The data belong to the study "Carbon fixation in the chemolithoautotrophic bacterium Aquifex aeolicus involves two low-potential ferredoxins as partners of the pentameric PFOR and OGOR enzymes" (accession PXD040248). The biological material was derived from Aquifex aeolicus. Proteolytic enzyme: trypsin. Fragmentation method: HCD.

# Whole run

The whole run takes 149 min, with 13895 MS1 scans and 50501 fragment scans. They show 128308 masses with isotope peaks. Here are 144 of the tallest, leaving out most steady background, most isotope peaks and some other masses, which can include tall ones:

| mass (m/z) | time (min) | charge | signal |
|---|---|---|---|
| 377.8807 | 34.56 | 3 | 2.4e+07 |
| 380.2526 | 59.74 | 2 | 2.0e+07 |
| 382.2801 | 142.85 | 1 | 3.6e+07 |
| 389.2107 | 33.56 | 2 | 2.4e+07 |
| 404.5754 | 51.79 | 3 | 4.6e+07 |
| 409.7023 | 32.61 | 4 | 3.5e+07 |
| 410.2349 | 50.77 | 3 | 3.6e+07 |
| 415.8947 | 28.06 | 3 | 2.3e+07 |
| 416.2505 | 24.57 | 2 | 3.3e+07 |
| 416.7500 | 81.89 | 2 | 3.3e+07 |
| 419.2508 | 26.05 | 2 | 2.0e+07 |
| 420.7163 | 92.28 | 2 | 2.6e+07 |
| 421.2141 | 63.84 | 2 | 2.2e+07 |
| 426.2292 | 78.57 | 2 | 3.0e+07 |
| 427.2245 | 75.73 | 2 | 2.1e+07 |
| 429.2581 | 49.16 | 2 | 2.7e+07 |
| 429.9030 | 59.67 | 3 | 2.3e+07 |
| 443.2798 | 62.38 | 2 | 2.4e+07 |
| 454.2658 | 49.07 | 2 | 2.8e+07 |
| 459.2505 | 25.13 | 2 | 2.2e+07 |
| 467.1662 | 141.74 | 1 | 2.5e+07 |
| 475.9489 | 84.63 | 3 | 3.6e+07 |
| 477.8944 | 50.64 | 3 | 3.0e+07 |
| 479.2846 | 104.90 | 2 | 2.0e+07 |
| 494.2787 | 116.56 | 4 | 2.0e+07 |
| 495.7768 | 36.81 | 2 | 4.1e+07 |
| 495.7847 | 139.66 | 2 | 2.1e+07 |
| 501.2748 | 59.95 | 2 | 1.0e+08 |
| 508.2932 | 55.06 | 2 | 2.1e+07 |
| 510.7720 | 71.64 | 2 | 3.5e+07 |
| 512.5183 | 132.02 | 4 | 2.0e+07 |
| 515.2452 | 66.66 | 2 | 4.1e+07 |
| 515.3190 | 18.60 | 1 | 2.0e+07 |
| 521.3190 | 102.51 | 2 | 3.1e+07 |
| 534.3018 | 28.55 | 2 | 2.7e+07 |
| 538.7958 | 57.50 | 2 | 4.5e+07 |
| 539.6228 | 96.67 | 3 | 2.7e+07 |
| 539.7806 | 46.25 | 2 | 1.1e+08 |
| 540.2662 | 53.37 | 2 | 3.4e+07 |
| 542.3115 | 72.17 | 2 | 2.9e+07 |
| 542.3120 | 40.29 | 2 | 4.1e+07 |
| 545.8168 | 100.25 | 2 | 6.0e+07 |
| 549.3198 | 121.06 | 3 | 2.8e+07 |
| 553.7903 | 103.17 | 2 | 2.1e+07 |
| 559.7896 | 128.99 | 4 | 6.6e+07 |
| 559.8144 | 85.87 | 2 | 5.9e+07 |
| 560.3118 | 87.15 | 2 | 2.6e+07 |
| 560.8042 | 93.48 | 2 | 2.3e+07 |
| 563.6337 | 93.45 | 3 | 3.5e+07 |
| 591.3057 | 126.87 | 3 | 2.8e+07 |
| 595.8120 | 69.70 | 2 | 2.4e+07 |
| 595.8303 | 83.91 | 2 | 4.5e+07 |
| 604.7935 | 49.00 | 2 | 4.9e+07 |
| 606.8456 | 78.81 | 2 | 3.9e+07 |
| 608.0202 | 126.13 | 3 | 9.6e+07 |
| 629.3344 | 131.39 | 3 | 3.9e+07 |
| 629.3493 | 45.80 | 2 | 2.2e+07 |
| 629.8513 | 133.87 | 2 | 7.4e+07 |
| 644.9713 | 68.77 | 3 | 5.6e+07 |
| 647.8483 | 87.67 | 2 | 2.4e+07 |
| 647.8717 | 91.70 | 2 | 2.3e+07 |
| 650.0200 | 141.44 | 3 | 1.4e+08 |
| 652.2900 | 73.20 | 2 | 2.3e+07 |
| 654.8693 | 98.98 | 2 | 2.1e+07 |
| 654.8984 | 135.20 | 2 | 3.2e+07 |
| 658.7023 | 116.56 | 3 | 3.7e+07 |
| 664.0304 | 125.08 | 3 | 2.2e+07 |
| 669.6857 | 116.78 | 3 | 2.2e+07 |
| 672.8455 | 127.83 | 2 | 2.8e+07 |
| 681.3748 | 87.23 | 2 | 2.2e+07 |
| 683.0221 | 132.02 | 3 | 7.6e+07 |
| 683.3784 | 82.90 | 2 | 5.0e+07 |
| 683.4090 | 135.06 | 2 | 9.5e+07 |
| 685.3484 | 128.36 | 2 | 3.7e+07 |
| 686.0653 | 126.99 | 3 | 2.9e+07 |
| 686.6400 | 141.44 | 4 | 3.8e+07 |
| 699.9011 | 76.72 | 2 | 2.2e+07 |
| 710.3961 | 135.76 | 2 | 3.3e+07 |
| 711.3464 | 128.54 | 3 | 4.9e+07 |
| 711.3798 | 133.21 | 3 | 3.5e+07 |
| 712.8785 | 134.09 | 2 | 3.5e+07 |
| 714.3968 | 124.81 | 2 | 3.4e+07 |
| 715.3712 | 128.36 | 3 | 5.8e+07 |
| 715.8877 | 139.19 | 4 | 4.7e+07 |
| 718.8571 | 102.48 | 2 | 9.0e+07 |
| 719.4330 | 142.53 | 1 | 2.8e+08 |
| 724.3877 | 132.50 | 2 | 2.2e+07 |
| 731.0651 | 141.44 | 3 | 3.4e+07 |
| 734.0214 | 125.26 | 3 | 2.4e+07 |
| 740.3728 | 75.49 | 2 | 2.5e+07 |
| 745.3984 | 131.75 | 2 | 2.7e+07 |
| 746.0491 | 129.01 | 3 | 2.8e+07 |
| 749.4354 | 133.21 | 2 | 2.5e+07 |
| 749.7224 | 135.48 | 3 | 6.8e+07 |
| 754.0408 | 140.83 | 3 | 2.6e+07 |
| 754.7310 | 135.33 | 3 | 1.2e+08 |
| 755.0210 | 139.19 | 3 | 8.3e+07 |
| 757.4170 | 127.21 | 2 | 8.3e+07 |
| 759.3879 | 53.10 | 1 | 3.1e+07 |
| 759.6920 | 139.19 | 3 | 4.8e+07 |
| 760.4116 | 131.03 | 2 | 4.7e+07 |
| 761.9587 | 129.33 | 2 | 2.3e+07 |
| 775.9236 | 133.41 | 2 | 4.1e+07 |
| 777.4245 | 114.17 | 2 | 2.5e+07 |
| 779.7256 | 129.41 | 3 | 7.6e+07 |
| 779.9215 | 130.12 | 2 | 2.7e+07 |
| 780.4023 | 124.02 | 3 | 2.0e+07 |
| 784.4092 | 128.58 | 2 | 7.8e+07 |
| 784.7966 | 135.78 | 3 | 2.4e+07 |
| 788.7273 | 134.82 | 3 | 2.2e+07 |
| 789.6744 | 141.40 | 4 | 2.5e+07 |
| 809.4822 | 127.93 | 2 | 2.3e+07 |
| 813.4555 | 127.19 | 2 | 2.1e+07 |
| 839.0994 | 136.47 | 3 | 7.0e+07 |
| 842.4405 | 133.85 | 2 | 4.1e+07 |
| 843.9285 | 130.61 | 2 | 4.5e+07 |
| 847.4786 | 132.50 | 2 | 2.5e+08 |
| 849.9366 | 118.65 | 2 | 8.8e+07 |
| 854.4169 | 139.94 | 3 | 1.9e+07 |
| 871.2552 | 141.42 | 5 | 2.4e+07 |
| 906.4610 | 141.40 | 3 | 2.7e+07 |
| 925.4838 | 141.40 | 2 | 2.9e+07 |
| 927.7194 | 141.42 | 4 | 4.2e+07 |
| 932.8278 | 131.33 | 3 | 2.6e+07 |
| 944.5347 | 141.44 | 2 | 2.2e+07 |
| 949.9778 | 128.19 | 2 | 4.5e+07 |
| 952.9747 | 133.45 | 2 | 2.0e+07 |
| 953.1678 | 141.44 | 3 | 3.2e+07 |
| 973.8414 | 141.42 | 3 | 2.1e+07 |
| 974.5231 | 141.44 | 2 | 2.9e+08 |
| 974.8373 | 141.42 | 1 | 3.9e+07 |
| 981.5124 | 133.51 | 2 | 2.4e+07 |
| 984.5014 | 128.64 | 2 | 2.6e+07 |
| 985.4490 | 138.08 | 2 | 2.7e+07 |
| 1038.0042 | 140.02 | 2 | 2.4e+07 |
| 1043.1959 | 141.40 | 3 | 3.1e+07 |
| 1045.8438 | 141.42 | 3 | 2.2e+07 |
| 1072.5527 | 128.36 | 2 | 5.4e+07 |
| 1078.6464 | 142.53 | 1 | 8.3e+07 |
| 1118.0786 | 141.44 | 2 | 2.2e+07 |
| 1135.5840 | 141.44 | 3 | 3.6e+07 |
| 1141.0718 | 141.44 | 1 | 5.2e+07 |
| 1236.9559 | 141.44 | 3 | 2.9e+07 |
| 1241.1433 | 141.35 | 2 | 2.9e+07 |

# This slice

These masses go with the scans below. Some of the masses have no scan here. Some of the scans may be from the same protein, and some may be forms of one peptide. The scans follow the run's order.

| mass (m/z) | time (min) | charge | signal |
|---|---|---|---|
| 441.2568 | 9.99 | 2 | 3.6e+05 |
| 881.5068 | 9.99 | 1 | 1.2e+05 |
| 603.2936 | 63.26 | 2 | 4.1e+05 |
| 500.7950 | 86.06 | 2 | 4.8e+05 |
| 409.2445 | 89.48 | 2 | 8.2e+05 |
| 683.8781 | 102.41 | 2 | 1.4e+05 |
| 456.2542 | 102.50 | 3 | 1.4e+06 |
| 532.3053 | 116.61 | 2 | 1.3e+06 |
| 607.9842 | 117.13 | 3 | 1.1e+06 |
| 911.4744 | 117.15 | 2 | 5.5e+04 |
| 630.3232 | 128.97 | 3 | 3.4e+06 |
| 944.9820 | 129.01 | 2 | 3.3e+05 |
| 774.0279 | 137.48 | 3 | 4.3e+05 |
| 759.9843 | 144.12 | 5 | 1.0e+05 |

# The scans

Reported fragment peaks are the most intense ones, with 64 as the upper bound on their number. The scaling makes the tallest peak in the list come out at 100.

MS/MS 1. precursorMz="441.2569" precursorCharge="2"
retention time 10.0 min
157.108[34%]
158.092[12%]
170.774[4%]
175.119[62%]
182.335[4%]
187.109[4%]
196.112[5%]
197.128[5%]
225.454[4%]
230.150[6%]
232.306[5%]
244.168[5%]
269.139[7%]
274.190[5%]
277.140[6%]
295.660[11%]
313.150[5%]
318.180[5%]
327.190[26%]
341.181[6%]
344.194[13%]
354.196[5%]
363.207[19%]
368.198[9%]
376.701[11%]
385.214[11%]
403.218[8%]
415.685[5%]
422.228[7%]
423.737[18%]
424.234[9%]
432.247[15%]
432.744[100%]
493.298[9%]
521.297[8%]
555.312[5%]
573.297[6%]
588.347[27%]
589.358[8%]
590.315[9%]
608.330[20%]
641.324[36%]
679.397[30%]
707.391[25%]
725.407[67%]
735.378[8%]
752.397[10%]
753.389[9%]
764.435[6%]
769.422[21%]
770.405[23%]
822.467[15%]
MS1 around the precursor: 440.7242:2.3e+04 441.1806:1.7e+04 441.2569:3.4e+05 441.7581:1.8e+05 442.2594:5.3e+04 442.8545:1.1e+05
ID: RHGAVSVR
Confidence: 0.99
Other possibilities: none found
From: Glutamate--tRNA ligase (gltX, O67271)
Fragment ions: y1 (175.119); y2 (274.190); y6 (588.347); y7 (725.407); y7++ (363.207); b4 (422.228); b5 (521.297); b6 (608.330); b7 (707.391); b7++ (354.196); y1-H2O (157.108); y1-NH3 (158.092); y3-NH3 (344.194); b2-NH3 (277.140); b6-H2O (590.315); b6-H2O++ (295.660); a5 (493.298); a7 (679.397); precursor-H2O++ (432.247); precursor-NH3++ (432.744); internal VS (187.109)

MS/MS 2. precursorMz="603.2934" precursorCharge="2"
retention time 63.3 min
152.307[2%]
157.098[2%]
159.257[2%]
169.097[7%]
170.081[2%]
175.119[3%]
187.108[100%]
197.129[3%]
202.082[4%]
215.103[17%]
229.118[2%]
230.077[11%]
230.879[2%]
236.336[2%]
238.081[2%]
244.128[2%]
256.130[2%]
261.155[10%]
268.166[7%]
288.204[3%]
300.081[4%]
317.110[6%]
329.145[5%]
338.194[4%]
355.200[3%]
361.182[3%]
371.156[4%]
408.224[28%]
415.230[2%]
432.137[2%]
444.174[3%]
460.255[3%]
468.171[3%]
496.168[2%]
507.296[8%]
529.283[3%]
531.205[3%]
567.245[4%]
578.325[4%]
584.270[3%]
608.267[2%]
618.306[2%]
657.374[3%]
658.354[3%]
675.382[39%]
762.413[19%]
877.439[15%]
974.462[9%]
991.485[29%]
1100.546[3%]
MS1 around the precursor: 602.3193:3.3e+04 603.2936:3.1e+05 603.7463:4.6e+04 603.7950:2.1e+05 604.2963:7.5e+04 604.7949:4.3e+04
ID: DVNDSPAVFNK
Confidence: 0.99
Other possibilities: none found
From: Glutamate--tRNA ligase (gltX, O67271)
Fragment ions: y2 (261.155); y3 (408.224); y4 (507.296); y5 (578.325); y6 (675.382); y6++ (338.194); y7 (762.413); y8 (877.439); y9 (991.485); b2 (215.103); b3 (329.145); b4 (444.174); b5 (531.205); y2-NH3 (244.128); y6-NH3 (658.354); y9-NH3 (974.462); a2 (187.108); internal PA (169.097); internal ND-CO (202.082); internal ND (230.077); internal SPA (256.130); internal PAV (268.166); internal NDS (317.110); internal SPAV (355.200); internal DSPA (371.156)

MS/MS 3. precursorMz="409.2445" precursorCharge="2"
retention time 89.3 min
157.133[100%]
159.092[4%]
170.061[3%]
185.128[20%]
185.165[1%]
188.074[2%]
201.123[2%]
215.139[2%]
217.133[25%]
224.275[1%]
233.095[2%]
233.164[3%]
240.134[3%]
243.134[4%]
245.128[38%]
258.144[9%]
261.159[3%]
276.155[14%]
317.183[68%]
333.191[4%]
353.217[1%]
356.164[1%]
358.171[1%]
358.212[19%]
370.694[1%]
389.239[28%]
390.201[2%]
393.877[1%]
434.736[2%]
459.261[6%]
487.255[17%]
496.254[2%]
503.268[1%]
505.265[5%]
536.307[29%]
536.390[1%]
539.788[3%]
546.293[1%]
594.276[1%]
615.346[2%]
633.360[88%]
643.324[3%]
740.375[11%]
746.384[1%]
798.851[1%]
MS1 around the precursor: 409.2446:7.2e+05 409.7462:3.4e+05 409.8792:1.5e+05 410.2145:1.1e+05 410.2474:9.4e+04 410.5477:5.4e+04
ID: AIPFLEK
Confidence: 0.95
Other possibilities: none found
From: Glutamate--tRNA ligase (gltX, O67271)
Fragment ions: y2 (276.155); y3 (389.239); y4 (536.307); y5 (633.360); y5++ (317.183); b2 (185.128); y2-H2O (258.144); y5-H2O (615.346); a2 (157.133); internal LE-CO (215.139); internal PF-CO (217.133); internal FL-CO (233.164); internal LE (243.134); internal PF (245.128); internal FL (261.159); internal IPF (358.212); internal FLE (390.201); internal PFLE (487.255)

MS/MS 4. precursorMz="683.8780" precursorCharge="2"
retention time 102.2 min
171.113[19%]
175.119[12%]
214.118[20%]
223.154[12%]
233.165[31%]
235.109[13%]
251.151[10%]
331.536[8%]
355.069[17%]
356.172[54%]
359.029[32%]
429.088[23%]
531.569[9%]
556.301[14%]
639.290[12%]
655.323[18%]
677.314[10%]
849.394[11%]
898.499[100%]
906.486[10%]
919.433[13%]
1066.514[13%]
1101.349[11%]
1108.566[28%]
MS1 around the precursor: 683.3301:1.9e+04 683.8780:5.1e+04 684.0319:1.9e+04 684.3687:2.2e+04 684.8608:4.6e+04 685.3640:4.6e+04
ID: FAHLPVILGEDR
Confidence: 0.90
Other possibilities: none found
From: Glutamate--tRNA ligase (gltX, O67271)
Fragment ions: y1 (175.119); y8 (898.499); b3 (356.172)

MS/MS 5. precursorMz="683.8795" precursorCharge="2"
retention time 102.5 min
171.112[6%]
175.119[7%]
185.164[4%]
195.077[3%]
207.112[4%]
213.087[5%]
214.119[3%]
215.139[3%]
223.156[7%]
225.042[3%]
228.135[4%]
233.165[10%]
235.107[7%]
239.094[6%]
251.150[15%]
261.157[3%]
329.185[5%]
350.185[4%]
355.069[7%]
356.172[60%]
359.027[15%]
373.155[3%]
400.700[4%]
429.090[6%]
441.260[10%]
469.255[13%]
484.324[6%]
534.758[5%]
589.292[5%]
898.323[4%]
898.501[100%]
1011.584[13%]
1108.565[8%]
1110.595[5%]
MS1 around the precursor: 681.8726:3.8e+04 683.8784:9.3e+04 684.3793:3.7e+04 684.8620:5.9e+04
Same precursor as scan 4 and at about the same time. Recurring here: scan 4's b3, y1 and y8.
ID: FAHLPVILGEDR
Confidence: 0.90
Other possibilities: none found
From: Glutamate--tRNA ligase (gltX, O67271)
Fragment ions: y1 (175.119); y5 (589.292); y8 (898.501); y9 (1011.584); b3 (356.172); b4 (469.255); a4 (441.260); internal LG (171.112); internal HL-CO (223.156); internal HL (251.150)

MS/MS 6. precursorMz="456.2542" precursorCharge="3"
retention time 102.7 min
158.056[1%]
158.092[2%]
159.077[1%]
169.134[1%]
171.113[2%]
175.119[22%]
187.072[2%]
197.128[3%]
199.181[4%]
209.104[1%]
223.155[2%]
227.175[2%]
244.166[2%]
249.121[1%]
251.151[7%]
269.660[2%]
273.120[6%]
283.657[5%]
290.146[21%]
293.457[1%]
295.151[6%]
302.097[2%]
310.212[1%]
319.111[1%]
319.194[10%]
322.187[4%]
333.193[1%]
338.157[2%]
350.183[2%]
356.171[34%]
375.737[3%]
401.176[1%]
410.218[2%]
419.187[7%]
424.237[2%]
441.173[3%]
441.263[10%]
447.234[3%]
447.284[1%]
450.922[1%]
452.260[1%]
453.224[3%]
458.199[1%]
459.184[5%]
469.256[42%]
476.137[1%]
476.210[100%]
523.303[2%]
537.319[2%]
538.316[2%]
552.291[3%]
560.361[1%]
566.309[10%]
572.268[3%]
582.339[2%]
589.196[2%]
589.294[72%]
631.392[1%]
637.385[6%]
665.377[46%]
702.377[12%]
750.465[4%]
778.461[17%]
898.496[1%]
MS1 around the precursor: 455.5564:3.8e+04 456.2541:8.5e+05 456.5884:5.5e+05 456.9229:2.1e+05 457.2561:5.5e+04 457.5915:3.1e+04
The same neutral mass as scan 4, at another charge. The peaks in common include scan 4's b3, y1 and y8.
ID: FAHLPVILGEDR
Confidence: 0.99
Other possibilities: none found
From: Glutamate--tRNA ligase (gltX, O67271)
Fragment ions: y1 (175.119); y2 (290.146); y3 (419.187); y4 (476.210); y5 (589.294); y5++ (295.151); y6 (702.377); y8 (898.496); b3 (356.171); b4 (469.256); b5 (566.309); b5++ (283.657); b6 (665.377); b6++ (333.193); b7 (778.461); y1-NH3 (158.092); y2-NH3 (273.120); y3-H2O (401.176); y4-H2O (458.199); y4-NH3 (459.184); y5-NH3 (572.268); b3-H2O (338.157); a4 (441.263); a5 (538.316); a6 (637.385); a7 (750.465); internal GE-CO (159.077); internal PV-CO (169.134); internal LG (171.113); internal GE (187.072); internal PV (197.128); internal IL-CO (199.181); internal AH (209.104); internal HL-CO (223.155); internal IL (227.175); internal HL (251.151); internal GED (302.097); internal LPV (310.212); internal AHL (322.187)

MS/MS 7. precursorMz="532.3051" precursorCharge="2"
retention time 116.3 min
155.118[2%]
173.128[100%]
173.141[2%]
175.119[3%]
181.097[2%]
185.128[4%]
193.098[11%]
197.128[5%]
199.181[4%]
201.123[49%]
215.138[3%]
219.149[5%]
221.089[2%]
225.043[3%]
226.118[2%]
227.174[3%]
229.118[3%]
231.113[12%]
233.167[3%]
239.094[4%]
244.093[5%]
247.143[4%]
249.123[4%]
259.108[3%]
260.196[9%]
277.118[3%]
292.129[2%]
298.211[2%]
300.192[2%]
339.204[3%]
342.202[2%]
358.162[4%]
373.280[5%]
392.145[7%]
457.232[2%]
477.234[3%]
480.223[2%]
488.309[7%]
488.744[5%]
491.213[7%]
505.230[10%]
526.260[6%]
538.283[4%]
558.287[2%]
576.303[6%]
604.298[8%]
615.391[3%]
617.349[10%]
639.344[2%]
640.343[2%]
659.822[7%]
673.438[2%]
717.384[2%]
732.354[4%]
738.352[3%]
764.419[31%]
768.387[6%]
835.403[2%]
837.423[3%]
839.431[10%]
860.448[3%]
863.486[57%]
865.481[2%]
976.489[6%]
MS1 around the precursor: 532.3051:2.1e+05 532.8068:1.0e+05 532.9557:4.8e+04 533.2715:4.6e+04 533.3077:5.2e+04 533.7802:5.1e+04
ID: TVVFEDLIK
Confidence: 0.99
Other possibilities: none found
From: Glutamate--tRNA ligase (gltX, O67271)
Fragment ions: y2 (260.196); y3 (373.280); y4 (488.309); y5 (617.349); y6 (764.419); y7 (863.486); b2 (201.123); b3 (300.192); b5 (576.303); b5-H2O (558.287); a2 (173.128); internal LI-CO (199.181); internal VF-CO (219.149); internal LI (227.174); internal DL (229.118); internal VF (247.143); internal DLI (342.202); internal EDL (358.162); internal FED (392.145); internal VFED (491.213); internal FEDL (505.230)
Apparently also in the isolation window: EFGGEVHAEISYTR (3+, m/z 532.26): y1 (175.119); b2 (277.118); y4 (526.260); y5 (639.344); y6 (768.387); y7 (839.431); y8 (976.489)

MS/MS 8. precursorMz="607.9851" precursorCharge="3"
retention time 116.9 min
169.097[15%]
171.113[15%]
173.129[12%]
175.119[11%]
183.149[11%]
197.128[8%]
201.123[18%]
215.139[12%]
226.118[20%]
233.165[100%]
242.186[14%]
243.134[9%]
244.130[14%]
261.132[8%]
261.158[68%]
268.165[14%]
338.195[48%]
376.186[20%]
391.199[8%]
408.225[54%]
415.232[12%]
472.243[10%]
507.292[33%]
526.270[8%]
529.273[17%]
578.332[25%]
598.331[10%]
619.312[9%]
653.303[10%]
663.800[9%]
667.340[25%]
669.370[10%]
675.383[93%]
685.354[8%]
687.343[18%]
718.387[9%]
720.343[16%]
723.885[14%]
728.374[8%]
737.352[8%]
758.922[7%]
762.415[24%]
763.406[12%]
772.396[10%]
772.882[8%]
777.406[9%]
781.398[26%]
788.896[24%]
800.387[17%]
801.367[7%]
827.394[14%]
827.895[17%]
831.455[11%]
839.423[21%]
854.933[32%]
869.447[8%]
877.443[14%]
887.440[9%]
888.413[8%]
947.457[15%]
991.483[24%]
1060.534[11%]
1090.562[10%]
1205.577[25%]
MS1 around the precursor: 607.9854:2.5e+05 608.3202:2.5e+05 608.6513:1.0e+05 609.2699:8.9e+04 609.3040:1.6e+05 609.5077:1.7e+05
Against scan 2, this peptide measures about 616.36 Da heavier. The peaks in common include that scan's y3, y4, y5, y6, y6++, y7, y8 and y9. Moved by the same mass: scan 2's b2 to 831.455 (b7 here), b4 to 1060.534 (b9 here).
ID: IFDLKDVNDSPAVFNK
Confidence: 0.99
Other possibilities: none found
From: Glutamate--tRNA ligase (gltX, O67271)
Fragment ions: y3 (408.225); y4 (507.292); y5 (578.332); y6 (675.383); y6++ (338.195); y7 (762.415); y8 (877.443); y9 (991.483); y10 (1090.562); y11 (1205.577); y12++ (667.340); y13++ (723.885); y15++ (854.933); b2 (261.158); b3 (376.186); b7 (831.455); b9 (1060.534); b14++ (781.398); y2-NH3 (244.130); y3-NH3 (391.199); b14-H2O++ (772.396); b14-NH3++ (772.882); a2 (233.165); internal PA (169.097); internal AV (171.113); internal LK (242.186); internal PAV (268.165); internal PAVF (415.232); internal DLKD (472.243)

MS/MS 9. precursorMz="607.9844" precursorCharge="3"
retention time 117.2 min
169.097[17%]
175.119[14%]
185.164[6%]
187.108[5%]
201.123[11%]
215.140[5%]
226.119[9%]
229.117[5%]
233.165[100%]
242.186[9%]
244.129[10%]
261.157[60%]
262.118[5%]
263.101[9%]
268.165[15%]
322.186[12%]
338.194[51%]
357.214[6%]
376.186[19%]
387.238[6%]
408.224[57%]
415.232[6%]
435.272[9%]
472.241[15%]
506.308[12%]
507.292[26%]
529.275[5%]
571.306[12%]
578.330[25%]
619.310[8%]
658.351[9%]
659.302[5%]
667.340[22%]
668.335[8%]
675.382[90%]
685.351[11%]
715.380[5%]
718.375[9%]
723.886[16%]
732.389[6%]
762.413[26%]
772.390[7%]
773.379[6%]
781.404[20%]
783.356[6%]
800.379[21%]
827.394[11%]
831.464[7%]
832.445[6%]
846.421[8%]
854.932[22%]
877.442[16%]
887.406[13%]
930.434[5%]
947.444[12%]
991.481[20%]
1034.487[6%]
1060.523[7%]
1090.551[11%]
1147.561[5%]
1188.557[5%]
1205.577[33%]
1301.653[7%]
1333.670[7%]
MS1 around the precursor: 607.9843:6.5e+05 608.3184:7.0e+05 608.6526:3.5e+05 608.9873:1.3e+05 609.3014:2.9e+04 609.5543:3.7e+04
The same precursor as scan 8 and at about the same time. Shared peaks include that scan's y7, y8, y9, y10, y11, y12++, y13++ and y15++.
ID: IFDLKDVNDSPAVFNK
Confidence: 0.99
Other possibilities: none found
From: Glutamate--tRNA ligase (gltX, O67271)
Fragment ions: y3 (408.224); y4 (507.292); y5 (578.330); y6 (675.382); y6++ (338.194); y7 (762.413); y8 (877.442); y9 (991.481); y10 (1090.551); y11 (1205.577); y12 (1333.670); y12++ (667.340); y13++ (723.886); y15++ (854.932); b2 (261.157); b3 (376.186); b6 (732.389); b7 (831.464); b9 (1060.523); b10 (1147.561); b14++ (781.404); y2-NH3 (244.129); y6-NH3 (658.351); y11-NH3 (1188.557); y15-NH3++ (846.421); b14-H2O++ (772.390); a2 (233.165); internal PA (169.097); internal DL-CO (201.123); internal DL (229.117); internal LK (242.186); internal FN (262.118); internal FD (263.101); internal PAV (268.165); internal DLK (357.214); internal PAVF (415.232); internal DLKD (472.241); internal PAVFN (529.275)

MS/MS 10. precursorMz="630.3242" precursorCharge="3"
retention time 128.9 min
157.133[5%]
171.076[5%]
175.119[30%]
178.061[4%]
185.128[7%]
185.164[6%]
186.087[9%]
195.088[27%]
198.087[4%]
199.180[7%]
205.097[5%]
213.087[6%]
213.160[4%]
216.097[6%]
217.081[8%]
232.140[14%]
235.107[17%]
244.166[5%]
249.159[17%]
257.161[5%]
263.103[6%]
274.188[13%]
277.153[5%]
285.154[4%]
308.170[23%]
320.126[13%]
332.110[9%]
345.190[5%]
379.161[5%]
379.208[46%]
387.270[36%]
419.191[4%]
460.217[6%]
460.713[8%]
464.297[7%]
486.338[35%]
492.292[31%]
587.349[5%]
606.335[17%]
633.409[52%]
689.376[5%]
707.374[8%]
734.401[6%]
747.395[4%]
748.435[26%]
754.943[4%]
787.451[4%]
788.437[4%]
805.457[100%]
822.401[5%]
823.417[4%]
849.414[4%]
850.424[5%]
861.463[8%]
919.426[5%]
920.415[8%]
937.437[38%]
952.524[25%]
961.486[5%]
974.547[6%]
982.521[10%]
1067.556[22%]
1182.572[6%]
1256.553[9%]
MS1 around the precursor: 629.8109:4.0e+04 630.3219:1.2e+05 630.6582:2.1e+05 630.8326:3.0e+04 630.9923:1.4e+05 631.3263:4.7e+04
ID: GHIAINTDDFGDFVIVR
Confidence: 0.99
Other possibilities: none found
From: Glutamate--tRNA ligase (gltX, O67271)
Fragment ions: y1 (175.119); y2 (274.188); y3 (387.270); y4 (486.338); y5 (633.409); y6 (748.435); y7 (805.457); y8 (952.524); y9 (1067.556); y10 (1182.572); b2 (195.088); b3 (308.170); b4 (379.208); b5 (492.292); b6 (606.335); b9 (937.437); b12 (1256.553); y2-NH3 (257.161); y7-H2O (787.451); y7-NH3 (788.437); b7-H2O (689.376); b7-H2O++ (345.190); b9-H2O (919.426); b9-NH3 (920.415); b9-H2O++ (460.217); b9-NH3++ (460.713); b16-NH3++ (849.414); a5 (464.297); internal IA-CO (157.133); internal IA (185.128); internal VI-CO (185.164); internal NT-H2O (198.087); internal FG (205.097); internal VI (213.160); internal NT (216.097); internal TD (217.081); internal DF-CO (235.107); internal DF (263.103); internal DFG (320.126); internal TDD (332.110); internal GDFV (419.191)

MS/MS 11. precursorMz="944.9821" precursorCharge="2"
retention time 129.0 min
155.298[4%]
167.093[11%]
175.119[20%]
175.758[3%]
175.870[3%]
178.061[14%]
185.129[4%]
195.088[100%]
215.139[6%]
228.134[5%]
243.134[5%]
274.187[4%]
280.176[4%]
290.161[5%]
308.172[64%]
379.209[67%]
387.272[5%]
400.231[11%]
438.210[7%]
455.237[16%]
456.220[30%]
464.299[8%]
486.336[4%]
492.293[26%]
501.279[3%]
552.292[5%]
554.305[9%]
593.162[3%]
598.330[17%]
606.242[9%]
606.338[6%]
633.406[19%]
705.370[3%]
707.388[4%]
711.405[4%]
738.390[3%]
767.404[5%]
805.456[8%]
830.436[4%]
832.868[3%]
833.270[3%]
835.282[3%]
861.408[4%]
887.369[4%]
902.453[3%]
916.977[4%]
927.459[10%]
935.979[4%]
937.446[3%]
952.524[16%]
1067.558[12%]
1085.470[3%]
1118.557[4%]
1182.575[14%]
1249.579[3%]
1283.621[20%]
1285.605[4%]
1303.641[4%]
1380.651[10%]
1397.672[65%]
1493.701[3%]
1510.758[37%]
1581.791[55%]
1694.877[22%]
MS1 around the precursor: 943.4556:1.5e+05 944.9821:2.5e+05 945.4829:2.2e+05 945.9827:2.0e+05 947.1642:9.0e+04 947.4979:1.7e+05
Same neutral mass as scan 10, at another charge and at about the same time. Shared peaks include that scan's y2, y3, y4, y5, y7, y8, y9 and y10.
ID: GHIAINTDDFGDFVIVR
Confidence: 0.99
Other possibilities: none found
From: Glutamate--tRNA ligase (gltX, O67271)
Fragment ions: y1 (175.119); y2 (274.187); y3 (387.272); y4 (486.336); y5 (633.406); y7 (805.456); y8 (952.524); y9 (1067.558); y10 (1182.575); y11 (1283.621); y12 (1397.672); y13 (1510.758); y14 (1581.791); y15 (1694.877); b2 (195.088); b3 (308.172); b4 (379.209); b5 (492.293); b6 (606.338); b7 (707.388); b9 (937.446); y12-NH3 (1380.651); b3-H2O (290.161); a2 (167.093); a3 (280.176); a5 (464.299); precursor-H2O++ (935.979); internal IA (185.129); internal IN (228.134)

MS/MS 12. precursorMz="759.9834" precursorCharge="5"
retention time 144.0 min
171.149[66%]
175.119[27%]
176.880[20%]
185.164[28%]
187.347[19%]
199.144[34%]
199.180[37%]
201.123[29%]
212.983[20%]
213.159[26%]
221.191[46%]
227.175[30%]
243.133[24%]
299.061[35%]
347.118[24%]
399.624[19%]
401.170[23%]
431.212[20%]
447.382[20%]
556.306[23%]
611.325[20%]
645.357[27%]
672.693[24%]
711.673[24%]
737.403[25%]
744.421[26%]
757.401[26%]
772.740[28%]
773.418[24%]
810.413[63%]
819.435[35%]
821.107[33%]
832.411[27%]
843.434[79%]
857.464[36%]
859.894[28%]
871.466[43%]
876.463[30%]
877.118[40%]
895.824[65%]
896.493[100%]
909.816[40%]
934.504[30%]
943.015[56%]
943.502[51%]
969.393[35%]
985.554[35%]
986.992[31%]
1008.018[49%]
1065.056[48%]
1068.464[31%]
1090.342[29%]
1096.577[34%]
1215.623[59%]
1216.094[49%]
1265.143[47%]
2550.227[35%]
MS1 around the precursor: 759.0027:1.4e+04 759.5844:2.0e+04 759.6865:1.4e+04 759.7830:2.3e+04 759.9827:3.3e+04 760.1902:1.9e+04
ID: SDGSPTYNFVVVVDDALMGITHVIRGEDHIPNTPK via the M+2 peak
Confidence: 0.75
Other possibilities: SDGSPTYNFVVVVDDALMGITHVIRGEDHIPN[+0.9840]TPK via the M+1 peak (prob. 0.15)
The 1 Da shift has two readings: isotope or deamidation.
From: Glutamate--tRNA ligase (gltX, O67271)
Fragment ions (first sequence): y5 (556.306); y15++ (857.464); y18++ (1008.018); y22+++ (810.413); y23+++ (843.434); y24+++ (876.463); b4 (347.118); b9 (969.393); b10 (1068.464)

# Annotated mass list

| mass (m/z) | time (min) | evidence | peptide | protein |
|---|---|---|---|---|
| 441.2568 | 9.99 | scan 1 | RHGAVSVR | gltX |
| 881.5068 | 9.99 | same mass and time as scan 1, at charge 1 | RHGAVSVR | gltX |
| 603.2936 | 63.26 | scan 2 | DVNDSPAVFNK | gltX |
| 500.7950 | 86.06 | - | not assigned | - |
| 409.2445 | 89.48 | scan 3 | AIPFLEK | gltX |
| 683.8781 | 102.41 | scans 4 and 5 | FAHLPVILGEDR | gltX |
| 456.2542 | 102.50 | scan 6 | FAHLPVILGEDR | gltX |
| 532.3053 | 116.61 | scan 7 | TVVFEDLIK | gltX |
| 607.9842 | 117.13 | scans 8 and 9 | IFDLKDVNDSPAVFNK | gltX |
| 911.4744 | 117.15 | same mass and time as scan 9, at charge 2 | IFDLKDVNDSPAVFNK | gltX |
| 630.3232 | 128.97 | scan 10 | GHIAINTDDFGDFVIVR | gltX |
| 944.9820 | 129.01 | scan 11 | GHIAINTDDFGDFVIVR | gltX |
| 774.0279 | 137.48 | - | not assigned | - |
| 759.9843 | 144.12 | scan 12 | SDGSPTYNFVVVVDDALMGITHVIRGEDHIPNTPK via the M+2 peak (uncertain) | gltX |

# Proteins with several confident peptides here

- Scans 1, 2, 3, 4, 5, 6, 7, 8, 9, 10, 11 and 12: 8 peptides of Glutamate--tRNA ligase (gltX, O67271). These scans cover residues 154-214, 229-240, 246-253, 292-307 and 331-337 of its 473 residues.